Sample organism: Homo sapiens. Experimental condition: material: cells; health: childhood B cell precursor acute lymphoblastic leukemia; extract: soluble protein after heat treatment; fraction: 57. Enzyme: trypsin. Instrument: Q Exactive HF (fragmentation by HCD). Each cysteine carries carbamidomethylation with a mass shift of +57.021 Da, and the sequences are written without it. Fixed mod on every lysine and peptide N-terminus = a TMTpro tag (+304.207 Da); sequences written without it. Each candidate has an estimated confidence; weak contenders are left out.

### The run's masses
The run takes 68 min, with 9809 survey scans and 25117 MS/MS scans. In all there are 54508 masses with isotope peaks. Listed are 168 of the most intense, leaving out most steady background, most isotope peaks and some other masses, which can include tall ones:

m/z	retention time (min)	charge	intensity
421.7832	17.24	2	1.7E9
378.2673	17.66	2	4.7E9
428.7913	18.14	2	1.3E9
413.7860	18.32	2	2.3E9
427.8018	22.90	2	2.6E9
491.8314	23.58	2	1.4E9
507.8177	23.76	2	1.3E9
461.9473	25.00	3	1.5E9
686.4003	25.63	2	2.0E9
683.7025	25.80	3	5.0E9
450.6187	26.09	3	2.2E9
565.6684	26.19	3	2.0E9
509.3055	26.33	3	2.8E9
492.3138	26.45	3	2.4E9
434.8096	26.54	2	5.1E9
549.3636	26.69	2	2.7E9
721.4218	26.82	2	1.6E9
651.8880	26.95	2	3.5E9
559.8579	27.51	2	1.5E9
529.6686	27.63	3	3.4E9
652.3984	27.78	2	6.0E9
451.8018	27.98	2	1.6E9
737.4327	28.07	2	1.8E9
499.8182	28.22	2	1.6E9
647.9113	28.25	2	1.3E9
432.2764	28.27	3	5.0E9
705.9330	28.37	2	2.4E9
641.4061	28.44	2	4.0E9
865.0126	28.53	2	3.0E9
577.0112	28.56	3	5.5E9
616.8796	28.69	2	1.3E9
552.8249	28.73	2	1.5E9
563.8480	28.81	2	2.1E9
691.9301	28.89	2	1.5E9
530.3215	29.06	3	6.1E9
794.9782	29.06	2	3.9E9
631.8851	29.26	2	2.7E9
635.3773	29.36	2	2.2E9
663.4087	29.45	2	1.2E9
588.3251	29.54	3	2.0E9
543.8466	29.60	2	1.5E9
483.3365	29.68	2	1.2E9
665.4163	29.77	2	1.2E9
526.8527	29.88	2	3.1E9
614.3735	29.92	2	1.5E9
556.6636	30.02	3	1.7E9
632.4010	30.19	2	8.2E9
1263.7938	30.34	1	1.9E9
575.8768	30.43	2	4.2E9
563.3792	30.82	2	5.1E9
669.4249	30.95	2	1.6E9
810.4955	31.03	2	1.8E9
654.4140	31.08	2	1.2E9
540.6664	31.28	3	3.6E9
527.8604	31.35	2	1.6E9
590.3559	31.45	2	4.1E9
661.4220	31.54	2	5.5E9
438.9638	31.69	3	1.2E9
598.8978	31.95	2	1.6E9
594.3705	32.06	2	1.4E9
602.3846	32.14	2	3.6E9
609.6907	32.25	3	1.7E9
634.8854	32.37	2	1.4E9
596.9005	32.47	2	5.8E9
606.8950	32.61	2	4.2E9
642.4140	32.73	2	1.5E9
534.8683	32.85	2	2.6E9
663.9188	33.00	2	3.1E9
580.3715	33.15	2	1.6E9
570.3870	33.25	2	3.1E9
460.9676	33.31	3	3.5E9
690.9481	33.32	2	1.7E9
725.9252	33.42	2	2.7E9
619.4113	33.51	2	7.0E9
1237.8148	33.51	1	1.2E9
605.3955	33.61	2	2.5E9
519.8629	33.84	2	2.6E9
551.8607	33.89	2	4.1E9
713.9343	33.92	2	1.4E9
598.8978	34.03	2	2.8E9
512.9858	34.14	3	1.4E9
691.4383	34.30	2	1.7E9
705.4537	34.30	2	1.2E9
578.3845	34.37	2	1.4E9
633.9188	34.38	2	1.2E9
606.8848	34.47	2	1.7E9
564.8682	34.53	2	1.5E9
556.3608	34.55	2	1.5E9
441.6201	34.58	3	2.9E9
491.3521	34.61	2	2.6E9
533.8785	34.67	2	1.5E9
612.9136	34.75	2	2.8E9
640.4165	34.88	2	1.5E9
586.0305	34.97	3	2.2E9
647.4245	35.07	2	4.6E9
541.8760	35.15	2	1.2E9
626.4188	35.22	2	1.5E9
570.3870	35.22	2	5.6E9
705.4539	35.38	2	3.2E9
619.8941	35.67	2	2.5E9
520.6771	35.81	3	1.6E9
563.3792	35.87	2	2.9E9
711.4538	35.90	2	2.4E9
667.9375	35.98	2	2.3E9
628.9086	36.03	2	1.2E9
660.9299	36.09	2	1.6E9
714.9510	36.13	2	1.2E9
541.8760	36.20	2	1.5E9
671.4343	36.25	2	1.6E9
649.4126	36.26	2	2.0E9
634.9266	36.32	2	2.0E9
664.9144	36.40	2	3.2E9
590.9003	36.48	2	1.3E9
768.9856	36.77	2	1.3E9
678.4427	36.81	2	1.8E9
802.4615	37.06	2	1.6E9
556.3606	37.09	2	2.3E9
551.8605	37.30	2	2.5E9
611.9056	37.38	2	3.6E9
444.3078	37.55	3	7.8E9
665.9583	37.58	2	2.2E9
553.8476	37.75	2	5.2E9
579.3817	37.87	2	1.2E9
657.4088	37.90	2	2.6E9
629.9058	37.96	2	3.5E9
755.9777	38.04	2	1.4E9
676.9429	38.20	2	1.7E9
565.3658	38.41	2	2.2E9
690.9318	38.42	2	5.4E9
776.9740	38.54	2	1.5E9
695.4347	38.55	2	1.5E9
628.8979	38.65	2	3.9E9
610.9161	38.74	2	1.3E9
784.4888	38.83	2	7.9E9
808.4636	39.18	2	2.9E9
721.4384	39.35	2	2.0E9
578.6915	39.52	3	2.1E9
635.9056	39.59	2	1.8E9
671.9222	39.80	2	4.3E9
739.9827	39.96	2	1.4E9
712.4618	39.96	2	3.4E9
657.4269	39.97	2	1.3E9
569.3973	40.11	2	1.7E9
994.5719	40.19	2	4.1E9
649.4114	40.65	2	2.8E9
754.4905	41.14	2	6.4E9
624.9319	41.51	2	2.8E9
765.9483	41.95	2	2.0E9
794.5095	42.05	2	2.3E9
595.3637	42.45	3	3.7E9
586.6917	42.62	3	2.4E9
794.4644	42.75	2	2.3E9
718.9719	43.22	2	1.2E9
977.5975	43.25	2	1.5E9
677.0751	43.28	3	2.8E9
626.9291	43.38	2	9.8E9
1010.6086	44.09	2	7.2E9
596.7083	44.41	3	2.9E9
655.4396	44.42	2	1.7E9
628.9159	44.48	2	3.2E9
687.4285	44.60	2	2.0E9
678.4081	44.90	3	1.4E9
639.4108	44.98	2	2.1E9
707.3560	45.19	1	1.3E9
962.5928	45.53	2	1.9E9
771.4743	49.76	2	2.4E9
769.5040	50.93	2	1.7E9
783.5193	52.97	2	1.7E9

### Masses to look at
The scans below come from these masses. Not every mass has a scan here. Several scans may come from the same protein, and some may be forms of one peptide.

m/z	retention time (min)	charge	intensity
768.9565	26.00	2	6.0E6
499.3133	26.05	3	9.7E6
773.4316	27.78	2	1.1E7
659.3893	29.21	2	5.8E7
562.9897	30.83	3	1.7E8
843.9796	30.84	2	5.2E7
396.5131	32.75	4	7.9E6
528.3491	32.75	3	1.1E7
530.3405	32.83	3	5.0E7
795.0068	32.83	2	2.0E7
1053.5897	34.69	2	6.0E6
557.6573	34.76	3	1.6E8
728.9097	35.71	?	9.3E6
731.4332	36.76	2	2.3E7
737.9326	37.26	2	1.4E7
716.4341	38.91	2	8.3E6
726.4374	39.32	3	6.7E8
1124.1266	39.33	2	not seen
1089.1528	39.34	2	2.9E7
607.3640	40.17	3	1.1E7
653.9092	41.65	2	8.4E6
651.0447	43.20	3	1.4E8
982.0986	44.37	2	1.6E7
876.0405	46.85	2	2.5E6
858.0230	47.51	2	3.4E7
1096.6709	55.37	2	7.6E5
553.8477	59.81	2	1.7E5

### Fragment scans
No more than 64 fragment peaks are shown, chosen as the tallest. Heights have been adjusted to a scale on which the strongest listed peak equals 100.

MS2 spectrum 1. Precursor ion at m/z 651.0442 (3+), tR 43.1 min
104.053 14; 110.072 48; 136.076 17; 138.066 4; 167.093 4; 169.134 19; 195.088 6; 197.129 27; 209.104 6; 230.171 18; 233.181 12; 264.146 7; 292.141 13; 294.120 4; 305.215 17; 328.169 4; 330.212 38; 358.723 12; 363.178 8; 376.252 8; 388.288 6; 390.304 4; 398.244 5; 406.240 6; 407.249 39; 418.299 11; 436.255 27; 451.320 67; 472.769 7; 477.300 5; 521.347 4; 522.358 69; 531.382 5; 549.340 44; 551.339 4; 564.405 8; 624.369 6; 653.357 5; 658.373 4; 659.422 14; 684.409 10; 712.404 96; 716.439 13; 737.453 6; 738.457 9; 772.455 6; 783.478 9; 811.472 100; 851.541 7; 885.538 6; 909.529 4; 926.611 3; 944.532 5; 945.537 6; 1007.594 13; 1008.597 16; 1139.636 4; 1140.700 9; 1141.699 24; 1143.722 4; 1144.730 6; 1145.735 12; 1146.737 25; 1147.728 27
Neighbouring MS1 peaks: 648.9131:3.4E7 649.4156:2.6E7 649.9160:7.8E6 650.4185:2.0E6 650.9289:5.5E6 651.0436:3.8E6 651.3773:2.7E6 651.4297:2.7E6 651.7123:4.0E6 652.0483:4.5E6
Candidates, best first:
- MLYVPVMPGHAK (confident)
Source protein: Ubiquitin-like modifier-activating enzyme 6 (UBA6, A0AVT1)
Fragment assignments: 811.47 b4 | 712.40 b3 | 522.36 y2 | 451.32 y1 | 110.07 imm. H | 549.34 b2 | 407.25 y5++ | 330.21 y3++ | 197.13 internal VP | 436.26 b1 | 169.13 internal VP-CO | 136.08 imm. Y | 305.22 tag ion | 1008.60 b6 isotope | 104.05 imm. M | 659.42 y3 | 292.14 internal PGH | 716.44 y4 | 1007.59 b6 | 358.72 y4++ | 684.41 a3 | 783.48 a4 | 363.18 internal PGHA | 472.77 y6++ | 195.09 internal GH | 209.10 internal HA | 944.53 y6 | 167.09 internal GH-CO | 521.35 a2 | 328.17 internal PVM

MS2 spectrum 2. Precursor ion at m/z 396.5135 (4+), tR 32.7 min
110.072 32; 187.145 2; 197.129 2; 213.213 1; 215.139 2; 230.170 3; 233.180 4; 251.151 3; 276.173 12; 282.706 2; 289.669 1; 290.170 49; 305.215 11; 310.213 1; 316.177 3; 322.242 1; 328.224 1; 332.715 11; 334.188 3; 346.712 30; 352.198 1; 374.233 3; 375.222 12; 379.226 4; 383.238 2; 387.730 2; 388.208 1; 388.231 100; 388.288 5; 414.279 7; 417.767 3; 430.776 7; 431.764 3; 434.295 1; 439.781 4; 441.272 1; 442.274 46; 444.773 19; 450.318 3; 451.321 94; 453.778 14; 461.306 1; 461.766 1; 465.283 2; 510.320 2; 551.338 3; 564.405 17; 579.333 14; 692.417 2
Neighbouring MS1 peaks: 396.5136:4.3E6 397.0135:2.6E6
Candidates, best first:
- HHLTLLLK (confident)
Source protein: Nuclear receptor-binding protein (NRBP1, Q9UHY1)
Fragment assignments: 388.23 b4-H2O++ | 451.32 y1 | 290.17 b2++ | 442.27 b1 | 110.07 imm. H | 346.71 b3++ | 444.77 b5-H2O++ | 564.41 y2 | 579.33 b2 | 453.78 b5++ | 305.22 tag ion | 414.28 a1 | 251.15 internal HL | 334.19 internal HLT-H2O | 551.34 a2 | 215.14 internal LT | 282.71 y2++ | 510.32 b6++ | 692.42 b3 | 197.13 internal LT-H2O | 465.28 internal HLTL | 187.15 internal LT-CO | 328.22 internal LTL | 434.30 y1-NH3 | 310.21 internal LTL-H2O | 352.20 internal HLT

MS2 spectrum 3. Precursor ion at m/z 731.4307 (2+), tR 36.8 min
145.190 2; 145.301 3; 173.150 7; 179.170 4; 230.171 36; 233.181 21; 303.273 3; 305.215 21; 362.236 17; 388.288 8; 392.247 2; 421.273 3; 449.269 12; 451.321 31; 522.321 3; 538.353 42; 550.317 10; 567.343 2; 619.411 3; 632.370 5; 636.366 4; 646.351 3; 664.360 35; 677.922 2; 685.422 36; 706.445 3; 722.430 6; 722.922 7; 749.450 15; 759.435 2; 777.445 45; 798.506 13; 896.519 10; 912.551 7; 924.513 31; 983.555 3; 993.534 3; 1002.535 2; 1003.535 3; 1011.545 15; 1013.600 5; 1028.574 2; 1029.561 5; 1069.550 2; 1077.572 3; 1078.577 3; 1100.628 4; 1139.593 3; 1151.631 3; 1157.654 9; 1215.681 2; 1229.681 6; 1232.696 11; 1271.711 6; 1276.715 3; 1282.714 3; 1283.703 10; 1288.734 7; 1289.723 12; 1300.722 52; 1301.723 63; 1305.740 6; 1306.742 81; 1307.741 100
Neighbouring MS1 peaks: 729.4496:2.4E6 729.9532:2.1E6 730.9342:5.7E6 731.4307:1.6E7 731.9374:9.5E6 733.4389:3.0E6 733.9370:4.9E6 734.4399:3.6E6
Candidates, best first:
- GSTNLFSK (confident)
Source protein: MAP/microtubule affinity-regulating kinase 3 (MARK3, P27448)
Fragment assignments: 777.45 b5 | 538.35 y2 | 685.42 y3 | 664.36 b4 | 924.51 b6 | 451.32 y1 | 305.22 tag ion | 362.24 b1 | 1011.55 b7 | 749.45 a5 | 798.51 y4 | 449.27 b2 | 896.52 a6 | 550.32 b3 | 912.55 y5 | 722.92 precursor-NH3++ | 722.43 precursor-H2O++ | 1013.60 y6 | 1100.63 y7 | 636.37 a4 | 421.27 a2 | 522.32 a3 | 993.53 b7-H2O | 983.56 a7 | 646.35 b4-H2O | 759.44 b5-H2O

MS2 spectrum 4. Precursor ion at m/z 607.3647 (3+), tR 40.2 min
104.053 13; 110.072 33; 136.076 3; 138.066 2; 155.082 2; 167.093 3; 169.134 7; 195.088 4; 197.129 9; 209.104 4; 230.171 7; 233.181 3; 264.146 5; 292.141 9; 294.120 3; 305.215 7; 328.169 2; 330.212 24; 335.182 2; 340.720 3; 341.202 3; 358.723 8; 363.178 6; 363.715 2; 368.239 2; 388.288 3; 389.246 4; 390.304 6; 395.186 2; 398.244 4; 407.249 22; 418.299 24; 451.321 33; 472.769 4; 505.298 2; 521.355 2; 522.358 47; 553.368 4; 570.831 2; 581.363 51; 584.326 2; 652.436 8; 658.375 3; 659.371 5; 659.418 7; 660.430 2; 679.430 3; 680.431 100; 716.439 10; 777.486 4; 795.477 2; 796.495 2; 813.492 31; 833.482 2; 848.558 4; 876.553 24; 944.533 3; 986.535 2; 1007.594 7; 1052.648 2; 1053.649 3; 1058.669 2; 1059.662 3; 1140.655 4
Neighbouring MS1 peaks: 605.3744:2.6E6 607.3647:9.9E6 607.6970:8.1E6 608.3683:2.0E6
Relative to scan 1, the neutral mass is about 131.04 Da lighter. The peaks in common include scan 1's y2, y3, y3++, y4, y4++, y5++, y6 and y6++. Moved by the same mass: that scan's b2 to 418.30 (b1 here), b3 to 581.36 (b2 here), b4 to 680.43 (b3 here), b6 to 876.55 (b5 here).
Candidates, best first:
- LYVPVMPGHAK (confident)
Source protein: Ubiquitin-like modifier-activating enzyme 6 (UBA6, A0AVT1)
Fragment assignments: 680.43 b3 | 581.36 b2 | 522.36 y2 | 451.32 y1 | 110.07 imm. H | 813.49 y5 | 418.30 b1 | 876.55 b5 | 330.21 y3++ | 407.25 y5++ | 104.05 imm. M | 716.44 y4 | 197.13 internal VP | 292.14 internal PGH | 358.72 y4++ | 652.44 a3 | 169.13 internal VP-CO | 305.22 tag ion | 659.42 y3 | 1007.59 b6 | 390.30 a1 | 363.18 internal PGHA | 195.09 internal GH | 472.77 y6++ | 777.49 b4 | 1140.66 y8 | 848.56 a5 | 553.37 a2 | 209.10 internal HA | 944.53 y6 | 167.09 internal GH-CO | 136.08 imm. Y | 328.17 internal PVM | 570.83 y8++ | 155.08 internal PG

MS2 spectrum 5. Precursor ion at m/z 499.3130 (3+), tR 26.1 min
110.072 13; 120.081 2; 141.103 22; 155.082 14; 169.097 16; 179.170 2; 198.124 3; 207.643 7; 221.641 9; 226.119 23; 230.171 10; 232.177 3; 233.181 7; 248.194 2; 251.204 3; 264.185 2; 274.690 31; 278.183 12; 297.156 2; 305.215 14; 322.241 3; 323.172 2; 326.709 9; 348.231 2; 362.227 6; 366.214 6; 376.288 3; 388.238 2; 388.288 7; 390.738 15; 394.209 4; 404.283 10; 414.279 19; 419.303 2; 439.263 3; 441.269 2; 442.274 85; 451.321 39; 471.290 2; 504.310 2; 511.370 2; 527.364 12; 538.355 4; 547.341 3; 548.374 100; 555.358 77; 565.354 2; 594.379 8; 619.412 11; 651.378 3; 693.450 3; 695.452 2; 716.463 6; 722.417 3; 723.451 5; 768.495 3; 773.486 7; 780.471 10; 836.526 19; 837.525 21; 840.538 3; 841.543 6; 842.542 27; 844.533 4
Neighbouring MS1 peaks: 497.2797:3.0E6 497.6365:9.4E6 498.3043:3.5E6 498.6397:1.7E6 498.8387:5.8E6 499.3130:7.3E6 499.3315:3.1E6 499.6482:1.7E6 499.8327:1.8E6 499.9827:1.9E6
Candidates, best first:
- HLPAGPAPK (confident)
Source protein: Charged multivesicular body protein 4a (CHMP4A, Q9BY43)
Fragment assignments: 548.37 y2 | 442.27 b1 | 555.36 b2 | 451.32 y1 | 274.69 y2++ | 226.12 internal PAG | 141.10 internal PA-CO | 414.28 a1 | 169.10 internal PA | 390.74 b5++ | 305.22 tag ion | 155.08 internal GP | 110.07 imm. H | 527.36 a2 | 278.18 b2++ | 619.41 y3 | 780.47 b5 | 326.71 b3++ | 221.64 b1++ | 773.49 y5 | 362.23 b4++ | 716.46 y4 | 723.45 b4 | 394.21 internal PAGPA | 439.26 b6++ | 471.29 y7++ | 297.16 internal AGPA | 323.17 internal PAGP | 695.45 a4

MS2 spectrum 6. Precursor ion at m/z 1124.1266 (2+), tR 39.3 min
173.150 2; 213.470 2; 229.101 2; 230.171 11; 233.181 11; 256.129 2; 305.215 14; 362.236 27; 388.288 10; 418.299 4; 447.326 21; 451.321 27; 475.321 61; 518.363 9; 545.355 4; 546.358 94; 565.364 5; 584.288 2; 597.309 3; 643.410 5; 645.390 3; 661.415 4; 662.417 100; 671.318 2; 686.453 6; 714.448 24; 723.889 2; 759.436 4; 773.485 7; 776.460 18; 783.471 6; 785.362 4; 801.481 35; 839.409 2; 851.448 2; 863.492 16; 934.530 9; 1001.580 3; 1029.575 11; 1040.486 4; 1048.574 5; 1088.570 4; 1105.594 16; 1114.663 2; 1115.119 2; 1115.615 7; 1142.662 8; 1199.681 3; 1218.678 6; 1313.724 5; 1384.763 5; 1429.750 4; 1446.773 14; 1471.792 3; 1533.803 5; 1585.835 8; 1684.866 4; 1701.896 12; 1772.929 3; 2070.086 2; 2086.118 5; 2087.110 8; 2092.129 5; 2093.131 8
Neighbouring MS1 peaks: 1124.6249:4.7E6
Candidates, best first:
- GIAPASPMLGNASNPNK (confident)
Source protein: MAP/microtubule affinity-regulating kinase 3 (MARK3, P27448)
Fragment assignments: 662.42 y3 | 546.36 b3 | 475.32 b2 | 801.48 b6 | 451.32 y1 | 362.24 b1 | 714.45 b5 | 447.33 a2 | 776.46 y4 | 863.49 y5 | 1105.59 y8 | 1446.77 y11 | 305.22 tag ion | 1701.90 y14 | 1029.58 b8 | 934.53 y6 | 518.36 a3 | 1585.84 b14 | 1142.66 b9 | 773.49 a6 | 1115.62 precursor-NH3++ | 783.47 b6-H2O | 686.45 a5 | 1218.68 y9 | 1533.80 y12 | 1313.72 b11 | 565.36 y2 | 1048.57 y7 | 1384.76 b12 | 643.41 b4 | 759.44 y4-NH3 | 1429.75 y11-NH3 | 1088.57 y8-NH3 | 1684.87 y14-NH3 | 645.39 y3-NH3 | 1471.79 b13 | 1772.93 y15 | 597.31 internal PASPML | 1001.58 a8 | 1199.68 b10 | 723.89 y11++ | 851.45 y14++ | 256.13 internal PAS | 1114.66 a9 | 1115.12 precursor-H2O++ | 229.10 internal PM | 584.29 internal PMLGNA

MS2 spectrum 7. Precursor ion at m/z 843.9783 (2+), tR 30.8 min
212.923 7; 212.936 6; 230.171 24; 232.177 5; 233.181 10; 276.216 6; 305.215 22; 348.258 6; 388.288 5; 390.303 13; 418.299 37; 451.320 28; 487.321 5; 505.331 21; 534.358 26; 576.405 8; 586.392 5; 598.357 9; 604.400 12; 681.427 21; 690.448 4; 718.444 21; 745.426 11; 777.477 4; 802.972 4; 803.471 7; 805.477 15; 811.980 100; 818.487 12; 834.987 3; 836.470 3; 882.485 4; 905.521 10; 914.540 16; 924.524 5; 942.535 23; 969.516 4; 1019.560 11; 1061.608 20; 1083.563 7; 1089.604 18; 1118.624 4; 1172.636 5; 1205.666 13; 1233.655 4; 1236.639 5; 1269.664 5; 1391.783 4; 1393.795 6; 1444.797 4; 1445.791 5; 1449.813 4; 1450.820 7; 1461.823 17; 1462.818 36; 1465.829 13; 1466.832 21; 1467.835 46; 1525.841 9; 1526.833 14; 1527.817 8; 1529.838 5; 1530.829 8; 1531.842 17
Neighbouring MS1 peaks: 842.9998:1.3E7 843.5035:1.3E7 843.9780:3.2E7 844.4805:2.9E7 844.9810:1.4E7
Candidates, best first:
- LSVNSHFM(+15.99)K (confident)
Source protein: Acyl carrier protein, mitochondrial (NDUFAB1, O14561)
Fragment assignments: 811.98 precursor-CH4SO++ | 418.30 b1 | 451.32 y1 | 534.36 y2-CH4SO | 942.54 b6 | 305.22 tag ion | 505.33 b2 | 718.44 b4 | 681.43 y3-CH4SO | 1061.61 a7 | 1089.60 b7 | 914.54 a6 | 805.48 b5 | 1205.67 y8-CH4SO | 390.30 a1 | 818.49 y4-CH4SO | 604.40 b3 | 1019.56 y6-CH4SO | 745.43 y3 | 905.52 y5-CH4SO | 598.36 y2 | 576.41 a3 | 1083.56 y6 | 1269.66 y8 | 586.39 b3-H2O | 1172.64 b8-CH4SO | 1236.64 b8 | 487.32 b2-H2O | 924.52 b6-H2O | 882.49 y4 | 1118.62 y7-CH4SO | 969.52 y5 | 690.45 a4 | 777.48 a5

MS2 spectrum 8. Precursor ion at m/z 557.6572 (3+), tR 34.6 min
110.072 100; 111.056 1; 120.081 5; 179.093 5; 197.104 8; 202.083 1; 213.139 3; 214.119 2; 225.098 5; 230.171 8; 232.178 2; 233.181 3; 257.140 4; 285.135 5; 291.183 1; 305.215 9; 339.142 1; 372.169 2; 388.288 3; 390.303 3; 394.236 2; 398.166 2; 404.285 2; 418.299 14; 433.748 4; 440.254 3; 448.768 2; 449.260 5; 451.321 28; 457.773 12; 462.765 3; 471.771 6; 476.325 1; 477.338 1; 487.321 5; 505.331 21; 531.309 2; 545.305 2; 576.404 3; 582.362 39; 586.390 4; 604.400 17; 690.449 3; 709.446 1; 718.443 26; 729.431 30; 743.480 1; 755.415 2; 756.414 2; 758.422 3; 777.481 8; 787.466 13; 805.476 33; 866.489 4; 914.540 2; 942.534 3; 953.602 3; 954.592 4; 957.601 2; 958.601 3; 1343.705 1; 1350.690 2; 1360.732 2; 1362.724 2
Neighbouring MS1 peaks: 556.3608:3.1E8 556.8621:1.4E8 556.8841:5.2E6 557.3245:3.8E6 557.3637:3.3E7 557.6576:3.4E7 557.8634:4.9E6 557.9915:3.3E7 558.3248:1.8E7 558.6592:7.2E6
Against scan 7, this peptide measures about 15.99 Da lighter. Recurring here: that scan's b1, b2, b3, b4, b5, b6 and y1. Moved by the same mass: that scan's y2 to 582.36, y3 to 729.43, y4 to 866.49.
Candidates, best first:
- LSVNSHFMK (confident)
Source protein: Acyl carrier protein, mitochondrial (NDUFAB1, O14561)
Fragment assignments: 110.07 imm. H | 582.36 y2 | 805.48 b5 | 729.43 y3 | 451.32 y1 | 718.44 b4 | 505.33 b2 | 604.40 b3 | 418.30 b1 | 787.47 b5-H2O | 305.22 tag ion | 777.48 a5 | 197.10 internal SH-CO | 471.77 b6++ | 487.32 b2-H2O | 120.08 imm. F | 285.14 internal HF | 225.10 internal SH | 433.75 y4++ | 586.39 b3-H2O | 866.49 y4 | 257.14 internal HF-CO | 576.40 a3 | 462.77 b6-H2O++ | 690.45 a4 | 942.53 b6 | 390.30 a1 | 545.31 b7++ | 372.17 internal SHF | 914.54 a6 | 214.12 internal VN | 339.14 internal NSH | 202.08 internal NS | 477.34 a2

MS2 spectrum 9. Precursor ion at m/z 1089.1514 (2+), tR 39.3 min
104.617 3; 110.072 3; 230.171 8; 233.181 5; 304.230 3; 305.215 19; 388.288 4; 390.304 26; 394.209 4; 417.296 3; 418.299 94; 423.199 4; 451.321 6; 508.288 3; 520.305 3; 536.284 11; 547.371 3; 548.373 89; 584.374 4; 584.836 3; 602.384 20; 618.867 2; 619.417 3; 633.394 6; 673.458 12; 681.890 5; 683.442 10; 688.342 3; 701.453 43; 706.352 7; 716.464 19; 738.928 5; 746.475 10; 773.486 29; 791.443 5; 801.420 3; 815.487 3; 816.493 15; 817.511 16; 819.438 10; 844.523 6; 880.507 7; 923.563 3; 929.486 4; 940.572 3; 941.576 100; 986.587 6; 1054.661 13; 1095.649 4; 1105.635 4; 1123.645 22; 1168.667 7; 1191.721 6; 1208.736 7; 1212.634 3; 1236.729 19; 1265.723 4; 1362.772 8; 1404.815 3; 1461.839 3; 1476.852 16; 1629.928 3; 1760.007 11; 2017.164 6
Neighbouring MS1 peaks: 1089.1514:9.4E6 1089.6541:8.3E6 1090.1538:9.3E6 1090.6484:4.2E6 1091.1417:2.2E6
Against scan 5, this peptide measures about 681.37 Da heavier. Shared peaks include scan 5's y1, y2, y3, y4 and y5. Moved by the same mass, divided by the ion's charge: that scan's b1 to 1123.65 (b8 here), b2 to 1236.73 (b9 here), b2++ to 618.87 (b9++ here), b4 to 1404.82 (b11 here), b5 to 1461.84 (b12 here).
Candidates, best first:
- LPSVPSTHLPAGPAPK (confident)
Source protein: Charged multivesicular body protein 4a (CHMP4A, Q9BY43)
Fragment assignments: 941.58 y7 | 418.30 b1 | 548.37 y2 | 701.45 b4 | 773.49 y5 | 390.30 a1 | 1123.65 b8 | 602.38 b3 | 1236.73 b9 | 716.46 y4 | 305.22 tag ion | 1476.85 y12 | 1054.66 y8 | 673.46 a4 | 1760.01 y15 | 536.28 internal PSTHL | 683.44 b4-H2O | 1362.77 y11-NH3 | 880.51 y15++ | 1208.74 a9 | 451.32 y1 | 844.52 y6 | 1191.72 y9 | 986.59 b7 | 738.93 y12++ | 681.89 y11-NH3++ | 1095.65 a8 | 423.20 internal PSTH | 584.37 b3-H2O | 1105.64 b8-H2O | 394.21 internal PAGPA | 1629.93 b14 | 1404.82 b11 | 1461.84 b12 | 619.42 y3 | 110.07 imm. H | 618.87 b9++
Likely also present: SQLLAPPPPSAPPGNK (2+), giving 520.31 b2 | 633.39 b3 | 746.48 b4 | 816.49 y5 | 817.51 b5 | 1168.67 y9 | 1265.72 y10

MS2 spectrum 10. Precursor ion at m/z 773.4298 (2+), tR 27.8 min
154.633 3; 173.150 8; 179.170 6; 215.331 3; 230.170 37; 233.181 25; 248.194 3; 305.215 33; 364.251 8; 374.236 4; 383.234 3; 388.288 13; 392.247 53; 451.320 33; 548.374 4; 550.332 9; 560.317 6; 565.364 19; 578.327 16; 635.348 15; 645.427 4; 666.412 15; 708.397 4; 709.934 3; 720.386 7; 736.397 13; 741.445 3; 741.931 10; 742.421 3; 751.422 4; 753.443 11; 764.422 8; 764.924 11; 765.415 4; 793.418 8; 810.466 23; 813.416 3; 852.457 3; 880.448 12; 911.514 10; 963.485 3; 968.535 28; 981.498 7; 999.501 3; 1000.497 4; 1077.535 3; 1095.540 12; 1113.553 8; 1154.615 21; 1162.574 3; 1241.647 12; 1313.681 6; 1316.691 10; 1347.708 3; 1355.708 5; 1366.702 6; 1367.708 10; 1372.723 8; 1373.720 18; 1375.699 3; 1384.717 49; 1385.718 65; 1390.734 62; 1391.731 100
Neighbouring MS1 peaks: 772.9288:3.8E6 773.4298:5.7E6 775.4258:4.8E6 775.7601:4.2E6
Candidates, best first:
- SWGTGSTNK (confident)
Source protein: Ubiquitin-like modifier-activating enzyme 6 (UBA6, A0AVT1)
Fragment assignments: 392.25 b1 | 451.32 y1 | 305.22 tag ion | 968.54 y7 | 810.47 y5 | 1154.62 y8 | 565.36 y2 | 578.33 b2 | 635.35 b3 | 666.41 y3 | 736.40 b4 | 880.45 b6 | 1095.54 b8 | 764.92 precursor-NH3++ | 753.44 y4 | 911.51 y6 | 550.33 a2 | 793.42 b5 | 364.25 a1 | 764.42 precursor-H2O++ | 981.50 b7 | 560.32 b2-H2O | 708.40 a4 | 1077.54 b8-H2O | 852.46 a6 | 963.49 b7-H2O

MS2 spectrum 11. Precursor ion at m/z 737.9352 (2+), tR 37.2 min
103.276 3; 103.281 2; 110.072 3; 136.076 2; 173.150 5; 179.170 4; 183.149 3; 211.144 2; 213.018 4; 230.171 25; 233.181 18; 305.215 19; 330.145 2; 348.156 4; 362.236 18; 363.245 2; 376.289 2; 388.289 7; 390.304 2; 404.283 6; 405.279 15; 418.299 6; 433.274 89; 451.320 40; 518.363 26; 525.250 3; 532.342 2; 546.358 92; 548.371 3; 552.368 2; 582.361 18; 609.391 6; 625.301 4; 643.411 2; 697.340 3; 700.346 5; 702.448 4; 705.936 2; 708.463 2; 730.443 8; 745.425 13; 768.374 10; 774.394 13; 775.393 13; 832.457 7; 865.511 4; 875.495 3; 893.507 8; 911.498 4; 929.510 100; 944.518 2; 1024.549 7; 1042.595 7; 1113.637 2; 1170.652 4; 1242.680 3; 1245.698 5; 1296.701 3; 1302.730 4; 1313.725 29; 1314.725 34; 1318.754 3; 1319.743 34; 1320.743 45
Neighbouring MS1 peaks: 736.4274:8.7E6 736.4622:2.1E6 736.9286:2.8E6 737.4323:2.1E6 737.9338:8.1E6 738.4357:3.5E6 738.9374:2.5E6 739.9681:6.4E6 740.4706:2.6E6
Candidates, best first:
- GAIPSYMK (confident)
Source protein: Serine/threonine-protein kinase 38 (STK38, Q15208)
Fragment assignments: 929.51 y5 | 546.36 b3 | 433.27 b2 | 451.32 y1 | 518.36 a3 | 305.22 tag ion | 582.36 y2 | 362.24 b1 | 405.28 a2 | 745.43 y3 | 893.51 b6 | 730.44 b5 | 832.46 y4 | 1024.55 b7 | 1042.60 y6 | 348.16 internal PSY | 911.50 y5-H2O | 865.51 a6 | 702.45 a5 | 875.50 b6-H2O | 183.15 internal IP-CO | 211.14 internal IP | 1113.64 y7 | 136.08 imm. Y | 643.41 b4 | 330.15 internal PSY-H2O

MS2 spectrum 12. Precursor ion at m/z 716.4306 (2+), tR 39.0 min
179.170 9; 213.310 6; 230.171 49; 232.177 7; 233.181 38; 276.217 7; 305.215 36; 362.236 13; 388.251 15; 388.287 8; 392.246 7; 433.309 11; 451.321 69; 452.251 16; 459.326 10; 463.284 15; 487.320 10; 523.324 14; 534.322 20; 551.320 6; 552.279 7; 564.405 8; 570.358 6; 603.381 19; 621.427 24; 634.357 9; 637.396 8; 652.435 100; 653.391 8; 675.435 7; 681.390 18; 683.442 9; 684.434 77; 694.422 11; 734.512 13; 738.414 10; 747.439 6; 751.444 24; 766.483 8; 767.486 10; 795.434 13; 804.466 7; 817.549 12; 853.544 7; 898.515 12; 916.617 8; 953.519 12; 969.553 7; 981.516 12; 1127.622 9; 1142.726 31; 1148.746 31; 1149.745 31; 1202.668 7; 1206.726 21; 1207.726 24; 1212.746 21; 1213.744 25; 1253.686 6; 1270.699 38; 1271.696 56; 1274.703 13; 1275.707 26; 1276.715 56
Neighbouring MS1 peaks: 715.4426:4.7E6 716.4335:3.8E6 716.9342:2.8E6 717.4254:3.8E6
Candidates, best first:
- M(+15.99)VM(+15.99)LGLK (probable)
Source protein: Valine--tRNA ligase (VARS1, P26640)
Fragment assignments: 684.43 precursor-CH4SO++ | 451.32 y1 | 305.22 tag ion | 621.43 y3 | 452.25 b1 | 523.32 a2 | 734.51 y4 | 817.55 y5-CH4SO | 433.31 y1-H2O | 487.32 b2-CH4SO | 634.36 b3-CH4SO | 564.41 y2 | 916.62 y6-CH4SO | 804.47 b5-CH4SO | 551.32 b2 | 747.44 b4-CH4SO
Likely also present: GTAFGGWK (2+), giving 463.28 b2 | 534.32 b3 | 637.40 y2 | 681.39 b4 | 694.42 y3 | 738.41 b5 | 751.44 y4 | 795.43 b6 | 898.52 y5 | 969.55 y6 | 981.52 b7

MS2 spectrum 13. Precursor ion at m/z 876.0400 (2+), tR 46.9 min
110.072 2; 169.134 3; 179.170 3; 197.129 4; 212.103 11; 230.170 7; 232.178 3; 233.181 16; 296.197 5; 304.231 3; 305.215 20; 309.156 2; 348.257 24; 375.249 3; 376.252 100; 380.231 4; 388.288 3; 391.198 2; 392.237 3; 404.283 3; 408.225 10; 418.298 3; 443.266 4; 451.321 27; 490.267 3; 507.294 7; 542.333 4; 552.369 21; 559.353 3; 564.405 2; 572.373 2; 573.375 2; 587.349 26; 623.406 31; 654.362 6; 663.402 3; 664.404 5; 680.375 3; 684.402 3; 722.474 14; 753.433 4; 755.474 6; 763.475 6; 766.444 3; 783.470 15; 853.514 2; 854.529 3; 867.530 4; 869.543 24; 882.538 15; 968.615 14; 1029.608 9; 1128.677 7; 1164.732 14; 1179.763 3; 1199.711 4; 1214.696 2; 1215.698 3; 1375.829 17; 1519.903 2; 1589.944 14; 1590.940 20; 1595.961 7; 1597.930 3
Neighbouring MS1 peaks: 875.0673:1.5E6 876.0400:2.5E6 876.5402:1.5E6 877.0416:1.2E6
Candidates, best first:
- APNPVVFVATK (confident)
Source protein: Metastasis-associated protein MTA2 (MTA2, O94776)
Fragment assignments: 376.25 b1 | 623.41 y3 | 451.32 y1 | 587.35 b3 | 869.54 y5 | 348.26 a1 | 552.37 y2 | 305.22 tag ion | 1375.83 y10 | 783.47 b5 | 882.54 b6 | 722.47 y4 | 1164.73 y8 | 968.62 y6 | 212.10 internal PN | 408.23 internal PNPV | 1029.61 b7 | 1128.68 b8 | 507.29 internal PNPVV | 755.47 a5 | 654.36 internal PNPVVF | 296.20 internal PVV | 197.13 internal PV | 1199.71 b9 | 542.33 internal PVVFV | 443.27 internal PVVF | 867.53 precursor-NH3++ | 169.13 internal PV-CO | 684.40 b4 | 559.35 a3 | 766.44 b5-NH3 | 309.16 internal PNP

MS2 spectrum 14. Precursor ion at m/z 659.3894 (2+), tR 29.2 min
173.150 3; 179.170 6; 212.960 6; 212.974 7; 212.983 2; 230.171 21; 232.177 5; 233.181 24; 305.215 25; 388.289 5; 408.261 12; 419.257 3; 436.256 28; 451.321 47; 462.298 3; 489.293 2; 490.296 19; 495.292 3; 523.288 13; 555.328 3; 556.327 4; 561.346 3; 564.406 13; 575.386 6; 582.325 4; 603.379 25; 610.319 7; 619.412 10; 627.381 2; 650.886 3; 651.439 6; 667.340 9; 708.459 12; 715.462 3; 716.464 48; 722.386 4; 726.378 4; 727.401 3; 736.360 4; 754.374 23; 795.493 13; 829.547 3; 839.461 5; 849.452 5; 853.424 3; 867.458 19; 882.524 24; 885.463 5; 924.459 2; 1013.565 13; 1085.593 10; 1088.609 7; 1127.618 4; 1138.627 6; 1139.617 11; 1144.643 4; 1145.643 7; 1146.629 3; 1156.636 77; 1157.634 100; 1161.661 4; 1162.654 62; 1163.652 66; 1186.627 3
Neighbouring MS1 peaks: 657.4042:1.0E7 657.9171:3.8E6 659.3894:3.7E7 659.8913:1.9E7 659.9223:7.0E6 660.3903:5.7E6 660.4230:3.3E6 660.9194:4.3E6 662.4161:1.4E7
Candidates, best first:
- MSSGSLK (confident)
Source protein: Nuclear receptor-binding protein (NRBP1, Q9UHY1)
Fragment assignments: 451.32 y1 | 436.26 b1 | 305.22 tag ion | 882.52 y6 | 754.37 b5 | 867.46 b6 | 795.49 y5 | 523.29 b2 | 564.41 y2 | 408.26 a1 | 708.46 y4 | 667.34 b4 | 610.32 b3 | 651.44 y3 | 839.46 a6 | 849.45 b6-H2O | 582.33 a3 | 726.38 a5 | 736.36 b5-H2O | 495.29 a2

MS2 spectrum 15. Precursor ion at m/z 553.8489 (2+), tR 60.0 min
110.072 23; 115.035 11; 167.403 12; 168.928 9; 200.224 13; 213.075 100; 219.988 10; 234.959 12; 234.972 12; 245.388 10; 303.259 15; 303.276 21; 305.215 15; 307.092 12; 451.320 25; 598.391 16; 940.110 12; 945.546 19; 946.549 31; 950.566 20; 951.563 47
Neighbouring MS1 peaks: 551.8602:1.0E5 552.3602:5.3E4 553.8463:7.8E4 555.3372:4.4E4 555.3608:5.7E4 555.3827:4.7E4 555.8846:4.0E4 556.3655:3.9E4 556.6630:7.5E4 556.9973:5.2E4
Candidates, best first: no peptide assigned

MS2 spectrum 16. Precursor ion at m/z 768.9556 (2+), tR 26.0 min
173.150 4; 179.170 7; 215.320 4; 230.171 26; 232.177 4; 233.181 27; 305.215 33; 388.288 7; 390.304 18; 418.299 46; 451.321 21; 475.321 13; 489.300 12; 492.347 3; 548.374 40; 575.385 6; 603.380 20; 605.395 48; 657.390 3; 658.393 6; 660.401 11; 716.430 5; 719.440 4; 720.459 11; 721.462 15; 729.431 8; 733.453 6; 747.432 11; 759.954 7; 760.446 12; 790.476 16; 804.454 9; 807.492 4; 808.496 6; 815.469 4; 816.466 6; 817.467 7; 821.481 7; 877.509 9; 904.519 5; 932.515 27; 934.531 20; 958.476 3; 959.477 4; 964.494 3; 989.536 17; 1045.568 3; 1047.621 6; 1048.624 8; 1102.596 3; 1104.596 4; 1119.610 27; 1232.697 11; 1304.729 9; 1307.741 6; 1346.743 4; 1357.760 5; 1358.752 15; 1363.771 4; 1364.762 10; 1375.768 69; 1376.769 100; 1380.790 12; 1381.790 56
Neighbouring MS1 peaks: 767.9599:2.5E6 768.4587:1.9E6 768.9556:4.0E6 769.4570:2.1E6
Candidates, best first:
- LGQGSGQGPK (confident)
Source protein: EF-hand calcium-binding domain-containing protein 4B (CRACR2A, Q9BSW2)
Fragment assignments: 605.40 y3 | 418.30 b1 | 548.37 y2 | 305.22 tag ion | 1119.61 y9 | 932.52 b7 | 451.32 y1 | 934.53 y7 | 603.38 b3 | 390.30 a1 | 989.54 b8 | 790.48 y5 | 475.32 b2 | 760.45 precursor-NH3++ | 747.43 b5 | 660.40 b4 | 804.45 b6 | 877.51 y6 | 759.95 precursor-H2O++ | 575.39 a3 | 733.45 y4 | 716.43 y4-NH3 | 904.52 a7 | 719.44 a5 | 1045.57 y8-NH3

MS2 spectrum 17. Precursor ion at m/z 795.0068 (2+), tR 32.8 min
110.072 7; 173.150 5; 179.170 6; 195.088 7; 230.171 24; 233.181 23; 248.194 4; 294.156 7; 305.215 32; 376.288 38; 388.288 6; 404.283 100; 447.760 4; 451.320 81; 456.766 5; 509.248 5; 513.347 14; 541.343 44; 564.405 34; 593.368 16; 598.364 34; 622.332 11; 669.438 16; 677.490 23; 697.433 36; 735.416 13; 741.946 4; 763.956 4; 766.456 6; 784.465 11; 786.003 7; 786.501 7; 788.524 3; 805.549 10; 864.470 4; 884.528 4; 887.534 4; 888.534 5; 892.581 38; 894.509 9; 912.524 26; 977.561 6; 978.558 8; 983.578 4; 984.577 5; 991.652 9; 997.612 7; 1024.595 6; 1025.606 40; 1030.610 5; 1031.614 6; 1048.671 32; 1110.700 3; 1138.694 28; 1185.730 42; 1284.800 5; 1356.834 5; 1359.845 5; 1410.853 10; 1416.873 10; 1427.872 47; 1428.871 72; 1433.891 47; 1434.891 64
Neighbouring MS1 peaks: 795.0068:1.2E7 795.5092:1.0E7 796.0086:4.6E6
Candidates, best first:
- VHGVSQLIK (confident)
Source protein: Leucine carboxyl methyltransferase 1 (LCMT1, Q9UIC8)
Fragment assignments: 404.28 b1 | 451.32 y1 | 541.34 b2 | 1185.73 y8 | 1025.61 b7 | 892.58 y5 | 376.29 a1 | 697.43 b4 | 564.41 y2 | 598.36 b3 | 1048.67 y7 | 305.22 tag ion | 1138.69 b8 | 912.52 b6 | 677.49 y3 | 669.44 a4 | 593.37 y8++ | 513.35 a2 | 784.47 b5 | 805.55 y4 | 894.51 b6-H2O | 991.65 y6 | 786.50 precursor-NH3++ | 110.07 imm. H | 294.16 internal HGV | 997.61 a7 | 786.00 precursor-H2O++ | 195.09 internal HG | 766.46 b5-H2O | 456.77 b6++ | 447.76 b6-H2O++ | 884.53 a6 | 1110.70 a8 | 788.52 y4-NH3

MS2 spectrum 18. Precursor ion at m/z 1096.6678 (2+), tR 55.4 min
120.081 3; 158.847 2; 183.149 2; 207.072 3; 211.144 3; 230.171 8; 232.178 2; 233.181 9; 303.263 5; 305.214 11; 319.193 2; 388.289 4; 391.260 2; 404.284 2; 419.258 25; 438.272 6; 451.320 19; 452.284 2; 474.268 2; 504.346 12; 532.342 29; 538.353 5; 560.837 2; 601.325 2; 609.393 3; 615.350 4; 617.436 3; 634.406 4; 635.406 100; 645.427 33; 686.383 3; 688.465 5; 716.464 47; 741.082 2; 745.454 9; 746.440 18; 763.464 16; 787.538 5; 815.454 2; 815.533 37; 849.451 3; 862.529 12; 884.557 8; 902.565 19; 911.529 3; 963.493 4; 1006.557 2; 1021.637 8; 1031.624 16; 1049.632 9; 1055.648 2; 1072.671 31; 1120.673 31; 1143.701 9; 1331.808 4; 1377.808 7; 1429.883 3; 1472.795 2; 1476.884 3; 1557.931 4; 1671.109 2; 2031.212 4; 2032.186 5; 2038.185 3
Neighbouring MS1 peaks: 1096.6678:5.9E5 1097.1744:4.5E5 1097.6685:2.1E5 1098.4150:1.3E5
Candidates, best first:
- NILAVSFAPLVQPSK (confident)
Source protein: Protein-L-isoaspartate O-methyltransferase domain-containing protein 1 (PCMTD1, Q96MG8)
Fragment assignments: 635.41 y3 | 716.46 b4 | 815.53 b5 | 645.43 b3 | 1072.67 y7 | 1120.67 b8 | 532.34 b2 | 419.26 b1 | 451.32 y1 | 902.57 b6 | 746.44 y4-NH3 | 1031.62 b7-H2O | 763.46 y4 | 862.53 y5 | 504.35 a2 | 305.21 tag ion | 745.45 y4-H2O | 1049.63 b7 | 1143.70 y8 | 884.56 b6-H2O | 1021.64 a7 | 1377.81 y10 | 438.27 internal PLVQ | 787.54 a5 | 538.35 y2 | 688.47 a4 | 1557.93 b12 | 1429.88 b11 | 617.44 a3 | 120.08 imm. F | 1476.88 y11 | 211.14 internal PL | 1055.65 y7-NH3 | 183.15 internal PL-CO | 391.26 a1

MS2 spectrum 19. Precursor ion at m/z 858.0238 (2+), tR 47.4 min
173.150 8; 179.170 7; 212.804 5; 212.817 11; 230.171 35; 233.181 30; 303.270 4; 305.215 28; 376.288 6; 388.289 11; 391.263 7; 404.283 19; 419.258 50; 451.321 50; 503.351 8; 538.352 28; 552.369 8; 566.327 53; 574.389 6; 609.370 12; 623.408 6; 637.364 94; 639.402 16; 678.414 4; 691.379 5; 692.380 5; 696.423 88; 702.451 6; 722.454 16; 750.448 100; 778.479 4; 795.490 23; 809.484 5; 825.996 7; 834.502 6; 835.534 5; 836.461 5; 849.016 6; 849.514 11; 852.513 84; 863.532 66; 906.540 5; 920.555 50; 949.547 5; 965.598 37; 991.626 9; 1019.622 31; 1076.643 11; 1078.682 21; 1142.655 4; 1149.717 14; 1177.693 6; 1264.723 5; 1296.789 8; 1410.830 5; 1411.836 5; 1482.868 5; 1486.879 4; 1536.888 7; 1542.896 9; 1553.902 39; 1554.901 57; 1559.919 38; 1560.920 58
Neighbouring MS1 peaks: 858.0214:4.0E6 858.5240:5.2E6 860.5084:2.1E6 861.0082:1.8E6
Candidates, best first:
- NFALLGVGTSK (confident)
Source protein: Ubiquitin-like modifier-activating enzyme 6 (UBA6, A0AVT1)
Fragment assignments: 750.45 b4 | 637.36 b3 | 696.42 y4 | 852.51 y6 | 863.53 b5 | 566.33 b2 | 419.26 b1 | 920.56 b6 | 451.32 y1 | 965.60 y7 | 1019.62 b7 | 538.35 y2 | 305.22 tag ion | 795.49 y5 | 1078.68 y8 | 639.40 y3 | 722.45 a4 | 1149.72 y9 | 609.37 a3 | 849.51 precursor-NH3++ | 1076.64 b8 | 991.63 a7 | 1296.79 y10 | 391.26 a1 | 1177.69 b9 | 849.02 precursor-H2O++ | 834.50 y6-H2O | 835.53 a5 | 1264.72 b10 | 678.41 y4-H2O

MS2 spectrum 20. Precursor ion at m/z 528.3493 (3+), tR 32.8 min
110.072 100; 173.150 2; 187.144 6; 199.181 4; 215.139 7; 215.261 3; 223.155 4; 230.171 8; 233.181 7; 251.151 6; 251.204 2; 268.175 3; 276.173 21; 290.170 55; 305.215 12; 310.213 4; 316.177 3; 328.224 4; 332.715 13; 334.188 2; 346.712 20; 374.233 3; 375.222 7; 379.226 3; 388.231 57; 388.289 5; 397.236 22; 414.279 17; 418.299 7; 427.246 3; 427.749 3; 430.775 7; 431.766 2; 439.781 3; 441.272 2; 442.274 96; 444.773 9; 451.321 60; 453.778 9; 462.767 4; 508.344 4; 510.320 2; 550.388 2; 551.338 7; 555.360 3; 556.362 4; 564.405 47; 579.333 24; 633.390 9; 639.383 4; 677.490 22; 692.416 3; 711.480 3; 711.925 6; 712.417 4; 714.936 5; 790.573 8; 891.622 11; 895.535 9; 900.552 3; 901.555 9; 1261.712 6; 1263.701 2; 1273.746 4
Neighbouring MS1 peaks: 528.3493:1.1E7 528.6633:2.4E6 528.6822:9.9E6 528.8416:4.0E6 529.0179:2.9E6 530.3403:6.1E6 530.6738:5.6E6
Same neutral mass as scan 2, in a different charge state and at about the same time. Recurring here: that scan's b2, b2++, b3, b3++, b5++, b6++, y1 and y2.
Candidates, best first:
- HHLTLLLK (confident)
Source protein: Nuclear receptor-binding protein (NRBP1, Q9UHY1)
Fragment assignments: 110.07 imm. H | 442.27 b1 | 451.32 y1 | 388.23 b4-H2O++ | 290.17 b2++ | 564.41 y2 | 579.33 b2 | 397.24 b4++ | 677.49 y3 | 346.71 b3++ | 414.28 a1 | 305.22 tag ion | 891.62 y5 | 444.77 b5-H2O++ | 453.78 b5++ | 790.57 y4 | 551.34 a2 | 215.14 internal LT | 251.15 internal HL | 187.14 internal LT-CO | 310.21 internal LTL-H2O | 223.16 internal HL-CO | 328.22 internal LTL | 692.42 b3 | 510.32 b6++

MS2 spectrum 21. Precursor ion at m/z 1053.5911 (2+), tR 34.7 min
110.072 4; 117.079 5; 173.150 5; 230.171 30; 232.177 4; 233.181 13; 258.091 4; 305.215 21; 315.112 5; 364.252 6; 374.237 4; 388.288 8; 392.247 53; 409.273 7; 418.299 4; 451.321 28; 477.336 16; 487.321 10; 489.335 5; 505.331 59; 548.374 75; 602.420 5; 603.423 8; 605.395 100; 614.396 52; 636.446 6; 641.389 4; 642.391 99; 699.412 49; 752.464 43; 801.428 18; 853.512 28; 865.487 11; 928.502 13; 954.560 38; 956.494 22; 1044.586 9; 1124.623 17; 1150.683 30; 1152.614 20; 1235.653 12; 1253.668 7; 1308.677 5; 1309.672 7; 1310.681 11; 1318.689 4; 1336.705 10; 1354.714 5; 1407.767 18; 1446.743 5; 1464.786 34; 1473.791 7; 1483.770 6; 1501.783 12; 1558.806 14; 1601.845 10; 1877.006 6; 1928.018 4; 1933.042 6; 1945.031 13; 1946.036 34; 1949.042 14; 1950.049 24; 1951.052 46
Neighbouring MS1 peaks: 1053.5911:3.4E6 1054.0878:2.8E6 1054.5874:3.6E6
Candidates, best first:
- SLHGPCPVTTFGPK (confident)
Source protein: NAD kinase (NADK, O95544)
Fragment assignments: 605.40 y3 | 642.39 b3 | 548.37 y2 | 505.33 b2 | 392.25 b1 | 614.40 a3 | 699.41 b4 | 752.46 y4 | 954.56 y6 | 1464.79 y11 | 1150.68 y8 | 853.51 y5 | 451.32 y1 | 956.49 b6 | 305.22 tag ion | 1152.61 b8 | 801.43 y12++ | 1407.77 y10 | 1124.62 a8 | 477.34 a2 | 1558.81 b12 | 928.50 a6 | 1235.65 b9-H2O | 1501.78 b11 | 487.32 b2-H2O | 1336.71 b10-H2O | 1601.85 y12 | 1044.59 precursor-H2O++ | 1473.79 a11 | 1253.67 b9 | 1483.77 b11-H2O | 364.25 a1 | 315.11 internal GPC | 1354.71 b10 | 258.09 internal PC | 110.07 imm. H

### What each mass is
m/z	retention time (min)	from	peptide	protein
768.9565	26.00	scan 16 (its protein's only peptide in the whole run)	LGQGSGQGPK	CRACR2A (rests on one peptide)
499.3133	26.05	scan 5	HLPAGPAPK	CHMP4A
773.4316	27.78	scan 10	SWGTGSTNK	UBA6
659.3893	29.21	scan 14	MSSGSLK	NRBP1
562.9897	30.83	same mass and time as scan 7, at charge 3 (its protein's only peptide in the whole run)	LSVNSHFM(+15.99)K	NDUFAB1 (rests on one peptide)
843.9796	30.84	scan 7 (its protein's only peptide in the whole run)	LSVNSHFM(+15.99)K	NDUFAB1 (rests on one peptide)
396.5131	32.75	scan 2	HHLTLLLK	NRBP1
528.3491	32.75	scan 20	HHLTLLLK	NRBP1
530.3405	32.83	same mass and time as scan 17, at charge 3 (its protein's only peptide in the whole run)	VHGVSQLIK	LCMT1 (rests on one peptide)
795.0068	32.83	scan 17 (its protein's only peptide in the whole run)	VHGVSQLIK	LCMT1 (rests on one peptide)
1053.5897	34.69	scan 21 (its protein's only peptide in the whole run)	SLHGPCPVTTFGPK	NADK (rests on one peptide)
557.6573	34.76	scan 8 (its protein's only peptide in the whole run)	LSVNSHFMK	NDUFAB1 (rests on one peptide)
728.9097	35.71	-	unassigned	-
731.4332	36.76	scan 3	GSTNLFSK	MARK3
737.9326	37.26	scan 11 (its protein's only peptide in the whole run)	GAIPSYMK	STK38 (rests on one peptide)
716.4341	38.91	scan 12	M(+15.99)VM(+15.99)LGLK	VARS1
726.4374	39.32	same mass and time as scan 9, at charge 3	LPSVPSTHLPAGPAPK	CHMP4A
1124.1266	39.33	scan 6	GIAPASPMLGNASNPNK	MARK3
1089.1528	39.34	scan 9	LPSVPSTHLPAGPAPK	CHMP4A
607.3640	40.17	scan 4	LYVPVMPGHAK	UBA6
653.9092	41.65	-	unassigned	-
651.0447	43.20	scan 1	MLYVPVMPGHAK	UBA6
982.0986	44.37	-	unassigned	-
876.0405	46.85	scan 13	APNPVVFVATK	MTA2
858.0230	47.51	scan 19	NFALLGVGTSK	UBA6
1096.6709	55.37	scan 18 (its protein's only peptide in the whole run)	NILAVSFAPLVQPSK	PCMTD1 (rests on one peptide)
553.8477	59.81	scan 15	unassigned	-

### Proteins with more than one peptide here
- Scans 1, 4, 10 and 19: 4 peptides of Ubiquitin-like modifier-activating enzyme 6 (UBA6, A0AVT1). These scans cover residues 19-27, 478-488 and 992-1003 of its 1052 residues.
- Scans 2, 14 and 20: 2 peptides of Nuclear receptor-binding protein (NRBP1, Q9UHY1). These scans cover residues 153-159 and 460-467 of its 535 residues.
- Scans 3 and 6: 2 peptides of MAP/microtubule affinity-regulating kinase 3 (MARK3, P27448). These scans cover residues 464-480 and 600-607 of its 753 residues.
- Scans 5 and 9: 2 peptides of Charged multivesicular body protein 4a (CHMP4A, Q9BY43). These scans cover residues 191-206 of its 222 residues.